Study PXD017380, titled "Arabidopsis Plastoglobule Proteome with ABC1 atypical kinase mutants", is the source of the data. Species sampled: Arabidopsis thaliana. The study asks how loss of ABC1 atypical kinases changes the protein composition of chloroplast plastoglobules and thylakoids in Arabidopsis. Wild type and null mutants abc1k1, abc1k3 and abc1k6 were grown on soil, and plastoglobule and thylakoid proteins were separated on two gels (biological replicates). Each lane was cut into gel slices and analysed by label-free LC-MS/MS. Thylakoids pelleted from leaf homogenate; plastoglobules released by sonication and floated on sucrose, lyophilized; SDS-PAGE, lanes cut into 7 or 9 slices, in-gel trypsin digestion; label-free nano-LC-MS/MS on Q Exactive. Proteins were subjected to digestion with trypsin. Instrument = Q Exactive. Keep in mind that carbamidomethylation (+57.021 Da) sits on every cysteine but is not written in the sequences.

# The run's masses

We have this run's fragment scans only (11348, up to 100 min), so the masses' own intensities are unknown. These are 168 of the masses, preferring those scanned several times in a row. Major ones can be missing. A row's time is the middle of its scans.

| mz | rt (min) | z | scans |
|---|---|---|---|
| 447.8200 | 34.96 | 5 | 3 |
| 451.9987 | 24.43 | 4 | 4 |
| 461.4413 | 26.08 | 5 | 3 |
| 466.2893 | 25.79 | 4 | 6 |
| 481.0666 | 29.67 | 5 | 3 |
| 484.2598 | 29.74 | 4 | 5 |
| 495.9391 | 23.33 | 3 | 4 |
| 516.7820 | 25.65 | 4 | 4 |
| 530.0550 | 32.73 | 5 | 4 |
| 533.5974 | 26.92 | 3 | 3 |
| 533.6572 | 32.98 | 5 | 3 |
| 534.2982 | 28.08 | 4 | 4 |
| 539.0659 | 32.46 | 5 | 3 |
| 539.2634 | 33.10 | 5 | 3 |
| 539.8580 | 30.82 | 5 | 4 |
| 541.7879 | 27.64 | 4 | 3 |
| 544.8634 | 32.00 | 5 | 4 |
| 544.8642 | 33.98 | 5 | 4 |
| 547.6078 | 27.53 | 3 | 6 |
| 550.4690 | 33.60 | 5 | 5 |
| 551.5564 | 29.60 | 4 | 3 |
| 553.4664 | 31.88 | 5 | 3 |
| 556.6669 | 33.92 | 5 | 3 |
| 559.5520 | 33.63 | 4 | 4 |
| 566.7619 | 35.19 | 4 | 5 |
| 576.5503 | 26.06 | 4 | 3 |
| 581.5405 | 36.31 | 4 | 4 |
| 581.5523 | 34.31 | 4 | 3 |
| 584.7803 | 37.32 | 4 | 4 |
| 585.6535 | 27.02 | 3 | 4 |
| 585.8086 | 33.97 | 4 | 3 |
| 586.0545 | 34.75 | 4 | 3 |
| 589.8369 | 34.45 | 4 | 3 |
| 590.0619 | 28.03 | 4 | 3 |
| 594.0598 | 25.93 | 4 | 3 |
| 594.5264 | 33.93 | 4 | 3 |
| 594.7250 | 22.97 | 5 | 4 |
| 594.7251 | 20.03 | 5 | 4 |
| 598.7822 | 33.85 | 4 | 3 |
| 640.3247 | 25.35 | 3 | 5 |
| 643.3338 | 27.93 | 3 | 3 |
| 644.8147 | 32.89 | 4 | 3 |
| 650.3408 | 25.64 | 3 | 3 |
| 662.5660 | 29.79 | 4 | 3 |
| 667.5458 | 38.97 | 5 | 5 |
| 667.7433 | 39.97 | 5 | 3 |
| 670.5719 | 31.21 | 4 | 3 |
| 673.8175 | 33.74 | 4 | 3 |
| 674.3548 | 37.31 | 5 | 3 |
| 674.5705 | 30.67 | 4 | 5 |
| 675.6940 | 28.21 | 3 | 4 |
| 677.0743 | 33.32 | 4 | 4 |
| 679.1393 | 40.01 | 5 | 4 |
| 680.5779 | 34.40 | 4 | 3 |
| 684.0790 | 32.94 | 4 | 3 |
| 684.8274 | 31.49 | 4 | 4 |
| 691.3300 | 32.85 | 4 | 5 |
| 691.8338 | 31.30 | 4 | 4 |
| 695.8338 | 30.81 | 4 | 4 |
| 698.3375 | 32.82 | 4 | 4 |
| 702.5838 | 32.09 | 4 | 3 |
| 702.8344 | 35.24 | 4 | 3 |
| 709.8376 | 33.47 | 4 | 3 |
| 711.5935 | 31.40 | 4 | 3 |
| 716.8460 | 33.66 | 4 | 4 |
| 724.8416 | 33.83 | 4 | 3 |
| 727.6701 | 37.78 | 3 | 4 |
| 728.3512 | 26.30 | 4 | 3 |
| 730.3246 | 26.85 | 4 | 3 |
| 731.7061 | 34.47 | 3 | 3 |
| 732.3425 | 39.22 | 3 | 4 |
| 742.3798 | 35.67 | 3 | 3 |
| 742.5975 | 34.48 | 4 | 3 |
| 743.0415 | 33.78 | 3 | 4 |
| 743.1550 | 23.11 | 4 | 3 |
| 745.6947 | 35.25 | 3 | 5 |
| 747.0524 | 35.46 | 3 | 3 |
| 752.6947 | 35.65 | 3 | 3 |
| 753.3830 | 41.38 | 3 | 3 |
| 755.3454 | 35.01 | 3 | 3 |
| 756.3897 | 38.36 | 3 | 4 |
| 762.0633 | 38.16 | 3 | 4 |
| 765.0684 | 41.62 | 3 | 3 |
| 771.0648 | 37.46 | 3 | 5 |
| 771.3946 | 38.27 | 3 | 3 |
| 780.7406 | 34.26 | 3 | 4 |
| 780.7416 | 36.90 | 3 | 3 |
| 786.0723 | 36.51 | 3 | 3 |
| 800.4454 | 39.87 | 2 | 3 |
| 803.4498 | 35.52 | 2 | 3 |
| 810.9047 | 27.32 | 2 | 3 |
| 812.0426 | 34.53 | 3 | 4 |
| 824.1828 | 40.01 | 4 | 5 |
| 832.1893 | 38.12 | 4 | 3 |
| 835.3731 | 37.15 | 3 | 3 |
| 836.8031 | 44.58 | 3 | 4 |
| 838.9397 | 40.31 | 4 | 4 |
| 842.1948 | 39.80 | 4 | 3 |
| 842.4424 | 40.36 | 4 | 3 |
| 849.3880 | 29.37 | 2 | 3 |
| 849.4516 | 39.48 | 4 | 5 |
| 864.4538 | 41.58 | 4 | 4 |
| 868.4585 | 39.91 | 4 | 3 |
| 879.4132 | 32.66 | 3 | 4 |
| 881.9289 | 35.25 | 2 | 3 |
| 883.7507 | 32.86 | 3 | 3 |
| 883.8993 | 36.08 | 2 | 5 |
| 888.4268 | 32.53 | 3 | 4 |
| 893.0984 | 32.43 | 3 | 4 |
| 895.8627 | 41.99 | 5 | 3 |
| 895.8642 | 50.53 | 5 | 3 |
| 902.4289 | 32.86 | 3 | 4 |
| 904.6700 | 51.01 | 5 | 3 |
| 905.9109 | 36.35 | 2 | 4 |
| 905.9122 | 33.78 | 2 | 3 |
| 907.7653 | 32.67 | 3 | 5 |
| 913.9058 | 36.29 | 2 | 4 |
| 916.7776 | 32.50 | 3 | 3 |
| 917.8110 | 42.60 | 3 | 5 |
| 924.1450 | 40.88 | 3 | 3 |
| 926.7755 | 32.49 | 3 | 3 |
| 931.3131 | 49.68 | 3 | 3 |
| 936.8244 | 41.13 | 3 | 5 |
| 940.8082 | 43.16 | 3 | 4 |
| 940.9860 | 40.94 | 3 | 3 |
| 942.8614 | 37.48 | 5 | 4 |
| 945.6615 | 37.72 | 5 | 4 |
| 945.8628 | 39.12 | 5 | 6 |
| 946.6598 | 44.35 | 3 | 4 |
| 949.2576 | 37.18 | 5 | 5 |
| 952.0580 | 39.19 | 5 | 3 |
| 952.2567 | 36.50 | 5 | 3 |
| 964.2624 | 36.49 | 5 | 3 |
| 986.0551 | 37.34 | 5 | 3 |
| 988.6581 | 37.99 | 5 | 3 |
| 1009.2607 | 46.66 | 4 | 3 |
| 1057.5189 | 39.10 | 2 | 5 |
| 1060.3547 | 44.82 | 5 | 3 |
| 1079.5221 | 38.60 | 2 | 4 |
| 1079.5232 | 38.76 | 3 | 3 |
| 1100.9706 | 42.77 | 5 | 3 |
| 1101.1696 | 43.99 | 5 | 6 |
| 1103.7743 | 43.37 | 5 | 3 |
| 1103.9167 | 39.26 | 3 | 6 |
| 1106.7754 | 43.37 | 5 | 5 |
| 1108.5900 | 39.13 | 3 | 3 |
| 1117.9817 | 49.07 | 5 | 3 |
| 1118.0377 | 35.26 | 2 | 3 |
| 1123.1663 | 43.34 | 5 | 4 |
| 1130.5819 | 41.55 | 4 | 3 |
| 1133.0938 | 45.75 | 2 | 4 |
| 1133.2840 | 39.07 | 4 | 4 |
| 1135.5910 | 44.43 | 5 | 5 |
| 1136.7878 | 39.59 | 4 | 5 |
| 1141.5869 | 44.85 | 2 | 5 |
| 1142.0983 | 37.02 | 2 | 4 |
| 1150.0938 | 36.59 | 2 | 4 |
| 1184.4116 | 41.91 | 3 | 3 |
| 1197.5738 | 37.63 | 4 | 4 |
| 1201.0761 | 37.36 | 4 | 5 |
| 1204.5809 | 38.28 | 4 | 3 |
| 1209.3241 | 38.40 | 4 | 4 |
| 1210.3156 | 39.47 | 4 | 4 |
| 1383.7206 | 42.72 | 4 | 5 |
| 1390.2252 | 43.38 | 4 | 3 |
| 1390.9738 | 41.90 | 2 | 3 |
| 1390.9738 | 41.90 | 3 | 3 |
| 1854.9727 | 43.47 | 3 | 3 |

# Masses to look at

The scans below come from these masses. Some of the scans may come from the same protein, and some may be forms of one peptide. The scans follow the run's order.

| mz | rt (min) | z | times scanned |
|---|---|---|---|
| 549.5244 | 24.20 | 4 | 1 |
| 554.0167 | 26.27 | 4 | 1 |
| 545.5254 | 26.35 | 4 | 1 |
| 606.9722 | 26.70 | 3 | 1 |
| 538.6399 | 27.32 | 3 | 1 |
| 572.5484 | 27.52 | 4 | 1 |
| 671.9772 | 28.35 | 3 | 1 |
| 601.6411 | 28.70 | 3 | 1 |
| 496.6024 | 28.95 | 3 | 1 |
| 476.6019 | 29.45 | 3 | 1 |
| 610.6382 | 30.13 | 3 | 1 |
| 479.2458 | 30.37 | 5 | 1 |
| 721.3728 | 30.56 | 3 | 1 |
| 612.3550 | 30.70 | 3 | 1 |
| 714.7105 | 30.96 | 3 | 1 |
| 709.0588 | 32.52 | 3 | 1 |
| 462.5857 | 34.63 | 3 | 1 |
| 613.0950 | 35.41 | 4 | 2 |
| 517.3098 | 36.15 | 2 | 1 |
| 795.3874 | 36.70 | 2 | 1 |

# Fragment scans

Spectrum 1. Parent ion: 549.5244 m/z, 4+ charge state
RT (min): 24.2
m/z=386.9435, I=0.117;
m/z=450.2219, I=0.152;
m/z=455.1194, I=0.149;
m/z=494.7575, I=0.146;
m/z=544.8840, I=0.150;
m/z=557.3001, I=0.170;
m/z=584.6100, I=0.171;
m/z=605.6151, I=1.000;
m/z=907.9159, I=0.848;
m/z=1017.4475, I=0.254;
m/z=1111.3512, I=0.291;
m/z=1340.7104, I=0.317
Candidate: LGPLPPQKM[Oxidation]EATDDESSHVK
How sure: weak, 60%
Protein: Starch synthase 3, chloroplastic/amyloplastic (SS3, F4IAG2), if the peptide is right
Peaks accounted for: 557.3001: y5, 1017.4475: y9, 907.9159: y16²⁺, 605.6151: y16³⁺

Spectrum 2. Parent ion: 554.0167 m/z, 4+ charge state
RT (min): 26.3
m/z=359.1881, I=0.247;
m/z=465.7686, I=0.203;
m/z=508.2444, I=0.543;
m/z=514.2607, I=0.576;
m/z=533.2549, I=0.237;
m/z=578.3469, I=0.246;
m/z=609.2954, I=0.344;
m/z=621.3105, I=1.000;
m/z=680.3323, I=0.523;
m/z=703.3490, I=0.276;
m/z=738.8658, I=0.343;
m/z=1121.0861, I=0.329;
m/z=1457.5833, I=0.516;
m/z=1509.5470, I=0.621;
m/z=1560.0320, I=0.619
Candidate: AKNQLDKNDVDYEATMETK
How sure: strong, 90%
Protein: 4-alpha-glucanotransferase DPE2 (DPE2, Q8RXD9)
Peaks accounted for: 508.2444: y4, 609.2954: y5, 680.3323: y6, 514.2607: b9²⁺, 621.3105: b11²⁺, 359.1881: y3-H2O

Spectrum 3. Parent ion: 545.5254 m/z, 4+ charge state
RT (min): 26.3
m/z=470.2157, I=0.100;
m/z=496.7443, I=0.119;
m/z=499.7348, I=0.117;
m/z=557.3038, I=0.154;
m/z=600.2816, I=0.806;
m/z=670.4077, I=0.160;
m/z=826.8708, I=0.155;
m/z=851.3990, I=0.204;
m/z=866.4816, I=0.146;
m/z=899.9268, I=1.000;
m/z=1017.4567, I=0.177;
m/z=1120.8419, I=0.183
Candidate: LGPLPPQKMEATDDESSHVK
How sure: weak, 60%
Protein: Starch synthase 3, chloroplastic/amyloplastic (SS3, F4IAG2), if the peptide is right
Peaks accounted for: 557.3038: y5, 1017.4567: y9, 851.3990: y15²⁺, 899.9268: y16²⁺, 600.2816: y16³⁺

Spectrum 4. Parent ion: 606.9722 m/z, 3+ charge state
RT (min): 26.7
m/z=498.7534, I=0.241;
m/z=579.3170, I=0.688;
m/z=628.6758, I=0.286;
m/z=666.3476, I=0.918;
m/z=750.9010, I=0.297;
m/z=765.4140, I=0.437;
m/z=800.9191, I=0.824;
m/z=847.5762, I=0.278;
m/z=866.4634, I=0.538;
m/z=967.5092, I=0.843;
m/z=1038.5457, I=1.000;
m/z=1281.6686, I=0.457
Candidate: AM[Oxidation]TFADKATTVSPTYAK
How sure: very strong, 99%
Protein: Starch synthase 3, chloroplastic/amyloplastic (SS3, F4IAG2)
Peaks accounted for: 579.3170: y5, 666.3476: y6, 765.4140: y7, 866.4634: y8, 967.5092: y9, 1038.5457: y10, 1281.6686: y12, 800.9191: y15²⁺

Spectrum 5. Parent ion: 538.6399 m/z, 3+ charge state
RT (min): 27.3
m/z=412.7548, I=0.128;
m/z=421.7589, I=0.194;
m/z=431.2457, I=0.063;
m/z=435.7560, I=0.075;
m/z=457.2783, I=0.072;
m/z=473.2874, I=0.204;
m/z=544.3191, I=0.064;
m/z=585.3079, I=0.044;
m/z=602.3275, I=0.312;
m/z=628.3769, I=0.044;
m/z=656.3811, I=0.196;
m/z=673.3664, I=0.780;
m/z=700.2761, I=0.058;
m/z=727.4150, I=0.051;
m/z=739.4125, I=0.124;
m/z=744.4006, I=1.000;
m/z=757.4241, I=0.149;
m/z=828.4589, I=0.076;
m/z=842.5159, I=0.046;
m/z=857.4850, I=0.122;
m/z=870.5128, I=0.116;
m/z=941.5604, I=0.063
Candidate: RKEIETLAAENLAR
How sure: strong, 90%
Protein: Starch synthase 3, chloroplastic/amyloplastic (SS3, F4IAG2)
Peaks accounted for: 473.2874: y4, 602.3275: y5, 673.3664: y6, 744.4006: y7, 857.4850: y8, 656.3811: b5, 757.4241: b6, 870.5128: b7, 435.7560: b7²⁺, 941.5604: b8, 585.3079: y5-NH3, 739.4125: b6-H2O, 628.3769: a5, 842.5159: a7

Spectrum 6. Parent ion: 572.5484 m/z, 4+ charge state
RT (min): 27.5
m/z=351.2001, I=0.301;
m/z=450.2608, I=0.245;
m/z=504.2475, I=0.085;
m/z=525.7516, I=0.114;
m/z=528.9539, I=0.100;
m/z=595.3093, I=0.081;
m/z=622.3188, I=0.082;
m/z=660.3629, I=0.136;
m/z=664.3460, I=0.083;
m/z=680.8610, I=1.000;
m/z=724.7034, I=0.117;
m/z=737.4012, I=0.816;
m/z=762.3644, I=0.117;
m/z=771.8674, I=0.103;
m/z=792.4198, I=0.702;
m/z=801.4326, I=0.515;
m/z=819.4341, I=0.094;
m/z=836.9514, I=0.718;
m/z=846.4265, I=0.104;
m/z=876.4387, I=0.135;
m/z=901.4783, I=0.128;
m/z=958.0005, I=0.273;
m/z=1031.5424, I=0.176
Candidate: VSGENQAQLSEINKEKDELR
How sure: strong, 90%
Protein: Protein CROWDED NUCLEI 1 (CRWN1, F4HRT5)
Peaks accounted for: 660.3629: y5, 1031.5424: y8, 680.8610: y11²⁺, 737.4012: y12²⁺, 801.4326: y13²⁺, 836.9514: y14²⁺, 958.0005: y16²⁺, 792.4198: y13-H2O²⁺

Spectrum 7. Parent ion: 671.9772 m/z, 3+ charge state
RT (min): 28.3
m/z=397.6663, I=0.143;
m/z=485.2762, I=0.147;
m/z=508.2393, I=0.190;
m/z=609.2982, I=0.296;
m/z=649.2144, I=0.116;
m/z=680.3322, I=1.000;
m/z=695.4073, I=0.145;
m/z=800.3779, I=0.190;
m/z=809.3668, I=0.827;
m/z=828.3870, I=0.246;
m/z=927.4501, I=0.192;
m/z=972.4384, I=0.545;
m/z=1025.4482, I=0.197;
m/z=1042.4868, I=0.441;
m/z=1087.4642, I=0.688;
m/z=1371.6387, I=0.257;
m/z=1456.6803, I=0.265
Relative to scan 2, the neutral mass is about 199.13 Da lighter. Recurring here: that scan's y4, y5 and y6.
Candidate: NQLDKNDVDYEATMETK
How sure: strong, 90%
Protein: 4-alpha-glucanotransferase DPE2 (DPE2, Q8RXD9)
Peaks accounted for: 508.2393: y4, 609.2982: y5, 680.3322: y6, 809.3668: y7, 972.4384: y8, 1087.4642: y9, 828.3870: b7, 927.4501: b8, 1042.4868: b9, 1025.4482: b9-NH3, 485.2762: internal QLDK

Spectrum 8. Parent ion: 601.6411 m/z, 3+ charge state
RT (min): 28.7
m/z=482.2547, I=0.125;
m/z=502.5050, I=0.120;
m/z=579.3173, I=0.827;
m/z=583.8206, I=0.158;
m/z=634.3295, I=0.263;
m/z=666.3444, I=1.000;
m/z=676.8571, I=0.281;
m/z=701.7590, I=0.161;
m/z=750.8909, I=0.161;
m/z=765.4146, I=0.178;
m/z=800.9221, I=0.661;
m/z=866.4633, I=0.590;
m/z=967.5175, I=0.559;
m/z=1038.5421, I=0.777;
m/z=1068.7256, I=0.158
Against scan 4, this peptide measures about 15.99 Da lighter. The peaks in common include that scan's y5, y6, y7, y8, y9, y10 and y15²⁺.
Candidate: AMTFADKATTVSPTYAK
How sure: very strong, 99%
Protein: Starch synthase 3, chloroplastic/amyloplastic (SS3, F4IAG2)
Peaks accounted for: 482.2547: y4, 579.3173: y5, 666.3444: y6, 765.4146: y7, 866.4633: y8, 967.5175: y9, 1038.5421: y10, 583.8206: y11²⁺, 676.8571: y13²⁺, 800.9221: y15²⁺

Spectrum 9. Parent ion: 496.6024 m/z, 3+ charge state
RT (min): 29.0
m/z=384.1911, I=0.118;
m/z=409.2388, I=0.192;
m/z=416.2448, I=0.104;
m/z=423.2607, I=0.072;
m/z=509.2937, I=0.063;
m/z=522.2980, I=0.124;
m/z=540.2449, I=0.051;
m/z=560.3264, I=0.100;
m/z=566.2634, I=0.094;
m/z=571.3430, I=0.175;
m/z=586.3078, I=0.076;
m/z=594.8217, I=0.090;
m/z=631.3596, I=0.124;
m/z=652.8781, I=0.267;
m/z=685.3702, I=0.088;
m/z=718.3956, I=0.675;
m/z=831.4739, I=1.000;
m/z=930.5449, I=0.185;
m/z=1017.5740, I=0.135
Candidate: EVAGNSVISAHLYK
How sure: very strong, 99%
Protein: Starch synthase 3, chloroplastic/amyloplastic (SS3, F4IAG2)
Peaks accounted for: 423.2607: y3, 560.3264: y4, 631.3596: y5, 718.3956: y6, 831.4739: y7, 416.2448: y7²⁺, 930.5449: y8, 1017.5740: y9, 509.2937: y9²⁺, 594.8217: y11²⁺, 586.3078: y11-NH3²⁺, 540.2449: b6-H2O

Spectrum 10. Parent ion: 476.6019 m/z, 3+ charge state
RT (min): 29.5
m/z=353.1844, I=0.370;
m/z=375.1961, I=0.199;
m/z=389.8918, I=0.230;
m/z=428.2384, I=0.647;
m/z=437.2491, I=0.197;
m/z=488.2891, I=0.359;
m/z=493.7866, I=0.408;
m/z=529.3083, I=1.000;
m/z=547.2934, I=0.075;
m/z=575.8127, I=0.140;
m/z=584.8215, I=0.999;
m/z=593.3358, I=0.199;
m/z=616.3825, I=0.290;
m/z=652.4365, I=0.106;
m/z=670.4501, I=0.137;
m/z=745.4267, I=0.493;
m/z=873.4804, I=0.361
Candidate: ELQALQEKLEAR
How sure: very strong, 99%
Protein: Protein CROWDED NUCLEI 1 (CRWN1, F4HRT5)
Peaks accounted for: 375.1961: y3, 488.2891: y4, 616.3825: y5, 745.4267: y6, 873.4804: y7, 437.2491: y7²⁺, 493.7866: y8²⁺, 529.3083: y9²⁺, 593.3358: y10²⁺, 428.2384: y7-H2O²⁺, 584.8215: y10-NH3²⁺, 353.1844: b3-H2O

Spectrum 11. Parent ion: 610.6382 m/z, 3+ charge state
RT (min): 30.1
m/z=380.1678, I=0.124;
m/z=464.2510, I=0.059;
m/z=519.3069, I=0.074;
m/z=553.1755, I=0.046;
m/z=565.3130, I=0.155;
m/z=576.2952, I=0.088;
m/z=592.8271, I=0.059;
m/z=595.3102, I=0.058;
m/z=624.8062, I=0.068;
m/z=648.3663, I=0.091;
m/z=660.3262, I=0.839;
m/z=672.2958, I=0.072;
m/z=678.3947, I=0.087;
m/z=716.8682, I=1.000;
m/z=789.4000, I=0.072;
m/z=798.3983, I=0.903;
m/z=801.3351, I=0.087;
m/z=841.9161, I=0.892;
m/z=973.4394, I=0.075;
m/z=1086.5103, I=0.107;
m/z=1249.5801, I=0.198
Candidate: FSYIAEREADEATLSK
How sure: strong, 90%
Protein: Protein CROWDED NUCLEI 1 (CRWN1, F4HRT5)
Peaks accounted for: 519.3069: y5, 648.3663: y6, 624.8062: y11²⁺, 660.3262: y12²⁺, 716.8682: y13²⁺, 798.3983: y14²⁺, 841.9161: y15²⁺, 789.4000: y14-H2O²⁺

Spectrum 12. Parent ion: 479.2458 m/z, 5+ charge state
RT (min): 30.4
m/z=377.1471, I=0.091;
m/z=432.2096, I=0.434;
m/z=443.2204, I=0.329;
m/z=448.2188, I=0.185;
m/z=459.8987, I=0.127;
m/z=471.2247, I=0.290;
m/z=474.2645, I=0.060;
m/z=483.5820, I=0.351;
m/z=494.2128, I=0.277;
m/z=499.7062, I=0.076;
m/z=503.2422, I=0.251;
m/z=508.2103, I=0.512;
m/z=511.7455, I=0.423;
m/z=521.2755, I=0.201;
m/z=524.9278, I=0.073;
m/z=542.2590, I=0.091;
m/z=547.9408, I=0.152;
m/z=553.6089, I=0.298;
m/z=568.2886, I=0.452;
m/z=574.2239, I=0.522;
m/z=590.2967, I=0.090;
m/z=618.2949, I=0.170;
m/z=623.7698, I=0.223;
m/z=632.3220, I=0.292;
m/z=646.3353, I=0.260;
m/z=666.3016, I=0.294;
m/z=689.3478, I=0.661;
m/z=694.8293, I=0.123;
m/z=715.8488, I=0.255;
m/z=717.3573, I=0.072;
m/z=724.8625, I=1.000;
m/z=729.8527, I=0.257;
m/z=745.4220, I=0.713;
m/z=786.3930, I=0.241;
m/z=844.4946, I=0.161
Candidate: IQNDFVNLANQLHSSHGDRAR
How sure: very strong, 99%
Protein: Starch synthase 3, chloroplastic/amyloplastic (SS3, F4IAG2)
Peaks accounted for: 443.2204: y8²⁺, 511.7455: y9²⁺, 568.2886: y10²⁺, 632.3220: y11²⁺, 689.3478: y12²⁺, 459.8987: y12³⁺, 724.8625: y13²⁺, 483.5820: y13³⁺, 521.2755: y14³⁺, 471.2247: b4, 618.2949: b5, 717.3573: b6, 503.2422: y9-NH3²⁺, 715.8488: y13-H2O²⁺, 590.2967: a5, 377.1471: internal NDF

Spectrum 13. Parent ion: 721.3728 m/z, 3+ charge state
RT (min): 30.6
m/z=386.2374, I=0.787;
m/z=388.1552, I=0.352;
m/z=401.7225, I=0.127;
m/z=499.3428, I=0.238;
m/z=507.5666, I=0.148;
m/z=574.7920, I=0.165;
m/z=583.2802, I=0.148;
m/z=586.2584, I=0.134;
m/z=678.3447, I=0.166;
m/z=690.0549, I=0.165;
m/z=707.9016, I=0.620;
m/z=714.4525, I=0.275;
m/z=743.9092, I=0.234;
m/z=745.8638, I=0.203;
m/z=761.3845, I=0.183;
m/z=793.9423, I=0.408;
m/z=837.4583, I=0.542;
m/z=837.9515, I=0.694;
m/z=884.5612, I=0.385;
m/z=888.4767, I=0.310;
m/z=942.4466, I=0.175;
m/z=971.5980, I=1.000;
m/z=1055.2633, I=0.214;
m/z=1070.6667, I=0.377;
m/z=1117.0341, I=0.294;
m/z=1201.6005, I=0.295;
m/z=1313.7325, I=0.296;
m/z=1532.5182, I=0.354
Candidate: DSNATSTATNEVSGISKLPAAK
How sure: strong, 90%
Protein: Starch synthase 3, chloroplastic/amyloplastic (SS3, F4IAG2)
Peaks accounted for: 386.2374: y4, 714.4525: y7, 884.5612: y9, 971.5980: y10, 1070.6667: y11, 1313.7325: y13, 707.9016: y14²⁺, 793.9423: y16²⁺, 837.4583: y17²⁺

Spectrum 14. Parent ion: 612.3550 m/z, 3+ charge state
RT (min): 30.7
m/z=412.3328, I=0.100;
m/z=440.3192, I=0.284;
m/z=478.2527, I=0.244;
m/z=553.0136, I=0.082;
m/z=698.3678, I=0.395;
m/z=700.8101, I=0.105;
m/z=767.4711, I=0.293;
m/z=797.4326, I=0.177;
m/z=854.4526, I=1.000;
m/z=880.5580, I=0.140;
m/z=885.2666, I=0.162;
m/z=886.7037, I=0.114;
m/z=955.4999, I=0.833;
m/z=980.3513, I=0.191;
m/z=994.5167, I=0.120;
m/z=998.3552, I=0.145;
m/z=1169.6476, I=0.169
Candidate: KLVVPETLTGGESVHLR
How sure: strong, 90%
Protein: 4-alpha-glucanotransferase DPE2 (DPE2, Q8RXD9)
Peaks accounted for: 797.4326: y7, 854.4526: y8, 955.4999: y9, 478.2527: y9²⁺, 1169.6476: y11, 698.3678: y13²⁺, 440.3192: b4, 767.4711: b7, 880.5580: b8, 412.3328: a4

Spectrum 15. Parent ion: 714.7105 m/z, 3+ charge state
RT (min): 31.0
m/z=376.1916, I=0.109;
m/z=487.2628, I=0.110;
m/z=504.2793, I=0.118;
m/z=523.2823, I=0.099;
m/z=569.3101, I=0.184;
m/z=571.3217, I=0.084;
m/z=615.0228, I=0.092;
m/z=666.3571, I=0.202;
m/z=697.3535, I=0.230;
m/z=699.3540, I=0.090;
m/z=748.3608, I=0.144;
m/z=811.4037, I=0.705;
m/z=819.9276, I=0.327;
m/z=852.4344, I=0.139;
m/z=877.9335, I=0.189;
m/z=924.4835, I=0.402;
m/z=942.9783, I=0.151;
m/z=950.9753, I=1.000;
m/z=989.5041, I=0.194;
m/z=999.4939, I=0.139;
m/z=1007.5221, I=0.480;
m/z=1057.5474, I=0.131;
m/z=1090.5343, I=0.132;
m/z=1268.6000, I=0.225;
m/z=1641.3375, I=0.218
Candidate: KIFDIEKDQTLNSSTFQK
How sure: strong, 90%
Protein: 4-alpha-glucanotransferase DPE2 (DPE2, Q8RXD9)
Peaks accounted for: 523.2823: y4, 697.3535: y6, 811.4037: y7, 924.4835: y8, 1268.6000: y11, 819.9276: y14²⁺, 950.9753: y16²⁺, 1007.5221: y17²⁺, 504.2793: b4, 666.3571: b11²⁺, 487.2628: b4-NH3, 852.4344: b15-NH3²⁺, 989.5041: b17-H2O²⁺

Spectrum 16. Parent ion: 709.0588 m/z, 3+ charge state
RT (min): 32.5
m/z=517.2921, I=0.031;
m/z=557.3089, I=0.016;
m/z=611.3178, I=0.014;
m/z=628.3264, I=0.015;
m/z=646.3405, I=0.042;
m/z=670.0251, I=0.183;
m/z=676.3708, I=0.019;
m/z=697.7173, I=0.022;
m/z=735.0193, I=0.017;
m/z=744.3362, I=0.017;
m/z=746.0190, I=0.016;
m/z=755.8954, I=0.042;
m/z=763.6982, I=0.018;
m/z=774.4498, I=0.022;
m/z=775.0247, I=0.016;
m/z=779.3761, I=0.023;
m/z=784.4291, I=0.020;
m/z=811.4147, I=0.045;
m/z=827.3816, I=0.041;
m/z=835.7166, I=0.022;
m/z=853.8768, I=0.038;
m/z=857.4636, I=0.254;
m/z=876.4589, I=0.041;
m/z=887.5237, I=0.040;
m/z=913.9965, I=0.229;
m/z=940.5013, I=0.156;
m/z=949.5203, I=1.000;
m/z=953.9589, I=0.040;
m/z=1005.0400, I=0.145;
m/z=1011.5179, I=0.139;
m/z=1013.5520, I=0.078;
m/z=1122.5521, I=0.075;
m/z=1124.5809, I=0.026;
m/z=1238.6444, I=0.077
Candidate: VQALSERLPEDIKEEIQK
How sure: very strong, 99%
Protein: 4-alpha-glucanotransferase DPE2 (DPE2, Q8RXD9)
Peaks accounted for: 517.2921: y4, 646.3405: y5, 774.4498: y6, 887.5237: y7, 857.4636: y14²⁺, 913.9965: y15²⁺, 949.5203: y16²⁺, 1013.5520: y17²⁺, 628.3264: b6, 784.4291: b7, 1238.6444: b11, 676.3708: b12²⁺, 940.5013: y16-H2O²⁺, 1005.0400: y17-NH3²⁺, 611.3178: b11-NH3²⁺

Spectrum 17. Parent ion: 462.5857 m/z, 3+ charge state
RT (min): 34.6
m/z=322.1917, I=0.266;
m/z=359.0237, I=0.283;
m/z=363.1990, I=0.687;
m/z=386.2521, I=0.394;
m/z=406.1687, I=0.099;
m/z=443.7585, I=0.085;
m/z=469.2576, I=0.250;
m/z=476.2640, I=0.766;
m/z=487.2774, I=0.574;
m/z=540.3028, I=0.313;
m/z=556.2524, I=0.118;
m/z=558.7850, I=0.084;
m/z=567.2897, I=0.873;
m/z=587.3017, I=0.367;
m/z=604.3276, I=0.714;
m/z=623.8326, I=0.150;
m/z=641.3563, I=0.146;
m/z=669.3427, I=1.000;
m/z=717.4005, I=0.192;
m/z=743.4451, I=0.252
Candidate: HAIFAEIQLGMR
How sure: very strong, 99%
Protein: Probable carotenoid cleavage dioxygenase 4, chloroplastic (CCD4, O49675)
Peaks accounted for: 476.2640: y4, 604.3276: y5, 717.4005: y6, 322.1917: b3, 469.2576: b4, 540.3028: b5, 669.3427: b6, 587.3017: y5-NH3

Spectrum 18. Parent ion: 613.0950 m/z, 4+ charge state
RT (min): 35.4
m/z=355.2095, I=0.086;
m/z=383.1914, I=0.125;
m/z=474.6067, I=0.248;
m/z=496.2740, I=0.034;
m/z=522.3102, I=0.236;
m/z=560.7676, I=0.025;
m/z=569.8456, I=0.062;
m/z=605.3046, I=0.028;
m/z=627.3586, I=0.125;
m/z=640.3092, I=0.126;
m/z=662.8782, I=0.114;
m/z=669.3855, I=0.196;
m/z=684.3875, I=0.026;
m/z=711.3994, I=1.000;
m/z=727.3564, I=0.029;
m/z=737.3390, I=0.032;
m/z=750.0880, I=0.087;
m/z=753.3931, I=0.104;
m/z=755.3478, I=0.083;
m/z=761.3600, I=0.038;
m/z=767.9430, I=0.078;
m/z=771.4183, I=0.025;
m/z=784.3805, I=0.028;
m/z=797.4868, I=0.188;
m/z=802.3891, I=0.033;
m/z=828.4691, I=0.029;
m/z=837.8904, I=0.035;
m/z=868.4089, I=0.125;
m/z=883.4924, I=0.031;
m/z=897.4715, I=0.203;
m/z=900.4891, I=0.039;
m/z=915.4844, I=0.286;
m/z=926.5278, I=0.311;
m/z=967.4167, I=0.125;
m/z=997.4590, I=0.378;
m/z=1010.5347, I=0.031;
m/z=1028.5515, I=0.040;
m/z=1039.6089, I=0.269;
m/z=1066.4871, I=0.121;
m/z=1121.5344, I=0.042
Candidate: IKLEAESGSLPADVIEKFPHIR
How sure: very strong, 99%
Protein: Pullulanase 1, chloroplastic (PU1, Q8GTR4)
Peaks accounted for: 522.3102: y4, 669.3855: y5, 797.4868: y6, 926.5278: y7, 1039.6089: y8, 569.8456: y9²⁺, 627.3586: y10²⁺, 662.8782: y11²⁺, 711.3994: y12²⁺, 474.6067: y12³⁺, 767.9430: y13²⁺, 883.4924: y16²⁺, 684.3875: b6, 771.4183: b7, 915.4844: b9, 1028.5515: b10, 897.4715: b9-H2O, 1010.5347: b10-H2O, 383.1914: internal PADV

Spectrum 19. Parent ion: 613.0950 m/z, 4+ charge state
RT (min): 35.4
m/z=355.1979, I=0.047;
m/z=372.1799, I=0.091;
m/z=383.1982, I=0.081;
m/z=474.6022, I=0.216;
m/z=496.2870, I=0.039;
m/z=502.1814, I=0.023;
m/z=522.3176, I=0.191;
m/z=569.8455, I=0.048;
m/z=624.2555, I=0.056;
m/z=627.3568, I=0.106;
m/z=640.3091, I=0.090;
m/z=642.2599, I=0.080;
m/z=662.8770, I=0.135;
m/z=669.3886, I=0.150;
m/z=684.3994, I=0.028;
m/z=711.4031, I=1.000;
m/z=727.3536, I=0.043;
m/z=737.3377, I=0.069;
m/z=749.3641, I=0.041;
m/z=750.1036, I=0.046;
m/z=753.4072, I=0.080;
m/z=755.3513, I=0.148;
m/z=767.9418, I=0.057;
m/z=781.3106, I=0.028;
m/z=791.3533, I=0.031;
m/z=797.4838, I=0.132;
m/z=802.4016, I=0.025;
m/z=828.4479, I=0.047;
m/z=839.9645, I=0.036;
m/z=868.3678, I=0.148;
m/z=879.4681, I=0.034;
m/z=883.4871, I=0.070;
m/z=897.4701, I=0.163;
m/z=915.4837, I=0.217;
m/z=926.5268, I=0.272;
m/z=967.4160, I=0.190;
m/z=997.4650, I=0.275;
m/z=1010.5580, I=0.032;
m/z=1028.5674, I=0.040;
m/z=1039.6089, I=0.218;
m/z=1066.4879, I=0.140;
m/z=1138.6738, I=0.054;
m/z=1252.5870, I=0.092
The same precursor as scan 18 and at about the same time. Recurring here: scan 18's y8, y9²⁺, y10²⁺, y11²⁺, y12²⁺, y12³⁺, y13²⁺ and y16²⁺.
Candidate: IKLEAESGSLPADVIEKFPHIR
How sure: very strong, 99%
Protein: Pullulanase 1, chloroplastic (PU1, Q8GTR4)
Peaks accounted for: 522.3176: y4, 669.3886: y5, 797.4838: y6, 926.5268: y7, 1039.6089: y8, 1138.6738: y9, 569.8455: y9²⁺, 627.3568: y10²⁺, 662.8770: y11²⁺, 711.4031: y12²⁺, 474.6022: y12³⁺, 767.9418: y13²⁺, 839.9645: y15²⁺, 883.4871: y16²⁺, 684.3994: b6, 828.4479: b8, 915.4837: b9, 1028.5674: b10, 897.4701: b9-H2O, 1010.5580: b10-H2O, 355.1979: internal GSLP

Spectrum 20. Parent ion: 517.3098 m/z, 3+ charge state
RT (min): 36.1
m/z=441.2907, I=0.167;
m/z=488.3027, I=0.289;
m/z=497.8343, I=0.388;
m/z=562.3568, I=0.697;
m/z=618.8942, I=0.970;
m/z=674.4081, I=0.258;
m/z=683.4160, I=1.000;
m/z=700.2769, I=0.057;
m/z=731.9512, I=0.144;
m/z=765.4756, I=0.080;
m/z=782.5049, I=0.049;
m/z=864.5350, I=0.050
Candidate: SPELEIVAAVRLPR
How sure: very strong, 99%
Protein: Probable carotenoid cleavage dioxygenase 4, chloroplastic (CCD4, O49675)
Peaks accounted for: 782.5049: y7, 441.2907: y8²⁺, 497.8343: y9²⁺, 562.3568: y10²⁺, 618.8942: y11²⁺, 683.4160: y12²⁺, 731.9512: y13²⁺, 488.3027: y13³⁺, 765.4756: y7-NH3, 864.5350: y8-NH3, 674.4081: y12-H2O²⁺

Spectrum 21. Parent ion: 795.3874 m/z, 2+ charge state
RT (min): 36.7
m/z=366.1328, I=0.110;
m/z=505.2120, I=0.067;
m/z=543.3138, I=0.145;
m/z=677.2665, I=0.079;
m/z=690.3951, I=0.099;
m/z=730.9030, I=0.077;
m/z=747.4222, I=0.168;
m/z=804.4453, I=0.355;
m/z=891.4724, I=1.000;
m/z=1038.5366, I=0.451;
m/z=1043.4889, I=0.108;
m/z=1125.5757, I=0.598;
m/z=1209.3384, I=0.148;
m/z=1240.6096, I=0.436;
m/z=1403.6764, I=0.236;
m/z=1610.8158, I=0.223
Candidate: SVYDSFSGGFTVPAR
How sure: very strong, 99%
Protein: Pullulanase 1, chloroplastic (PU1, Q8GTR4)
Peaks accounted for: 690.3951: y6, 747.4222: y7, 804.4453: y8, 891.4724: y9, 1038.5366: y10, 1125.5757: y11, 1240.6096: y12, 1403.6764: y13, 366.1328: internal YDS

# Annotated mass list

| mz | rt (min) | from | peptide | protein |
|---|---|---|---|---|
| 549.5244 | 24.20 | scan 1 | LGPLPPQKM[Oxidation]EATDDESSHVK (uncertain) | SS3, if the peptide is right |
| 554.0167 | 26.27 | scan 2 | AKNQLDKNDVDYEATMETK | DPE2 |
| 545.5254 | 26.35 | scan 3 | LGPLPPQKMEATDDESSHVK (uncertain) | SS3, if the peptide is right |
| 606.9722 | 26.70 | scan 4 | AM[Oxidation]TFADKATTVSPTYAK | SS3 |
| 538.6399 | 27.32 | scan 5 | RKEIETLAAENLAR | SS3 |
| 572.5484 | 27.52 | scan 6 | VSGENQAQLSEINKEKDELR | CRWN1 |
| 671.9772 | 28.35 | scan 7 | NQLDKNDVDYEATMETK | DPE2 |
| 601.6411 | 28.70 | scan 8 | AMTFADKATTVSPTYAK | SS3 |
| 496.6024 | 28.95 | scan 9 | EVAGNSVISAHLYK | SS3 |
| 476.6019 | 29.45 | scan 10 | ELQALQEKLEAR | CRWN1 |
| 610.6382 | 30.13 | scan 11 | FSYIAEREADEATLSK | CRWN1 |
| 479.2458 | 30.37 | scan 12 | IQNDFVNLANQLHSSHGDRAR | SS3 |
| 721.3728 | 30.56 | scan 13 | DSNATSTATNEVSGISKLPAAK | SS3 |
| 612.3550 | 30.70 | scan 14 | KLVVPETLTGGESVHLR | DPE2 |
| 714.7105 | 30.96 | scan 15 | KIFDIEKDQTLNSSTFQK | DPE2 |
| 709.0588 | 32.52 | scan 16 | VQALSERLPEDIKEEIQK | DPE2 |
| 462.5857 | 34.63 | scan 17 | HAIFAEIQLGMR | CCD4 |
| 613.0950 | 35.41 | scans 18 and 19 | IKLEAESGSLPADVIEKFPHIR | PU1 |
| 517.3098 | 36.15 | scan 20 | SPELEIVAAVRLPR | CCD4 |
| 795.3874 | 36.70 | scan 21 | SVYDSFSGGFTVPAR | PU1 |

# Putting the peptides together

- Scans 2, 7, 14, 15 and 16: 5 peptides of 4-alpha-glucanotransferase DPE2 (DPE2, Q8RXD9). These scans cover residues 101-117, 344-380 and 386-403 of its 955 residues.
- Scans 4, 5, 8, 9, 12 and 13: 5 peptides of Starch synthase 3, chloroplastic/amyloplastic (SS3, F4IAG2). These scans cover residues 52-73, 126-139, 764-794 and 889-909 of its 1042 residues. Scans 1 and 3 may belong here too.
- Scans 6, 10 and 11: 3 peptides of Protein CROWDED NUCLEI 1 (CRWN1, F4HRT5). These scans cover residues 212-227, 322-333 and 458-477 of its 1132 residues.
- Scans 17 and 20: 2 peptides of Probable carotenoid cleavage dioxygenase 4, chloroplastic (CCD4, O49675). These scans cover residues 344-355 and 563-576 of its 595 residues.
- Scans 18, 19 and 21: 2 peptides of Pullulanase 1, chloroplastic (PU1, Q8GTR4). These scans cover residues 133-154 and 940-954 of its 965 residues.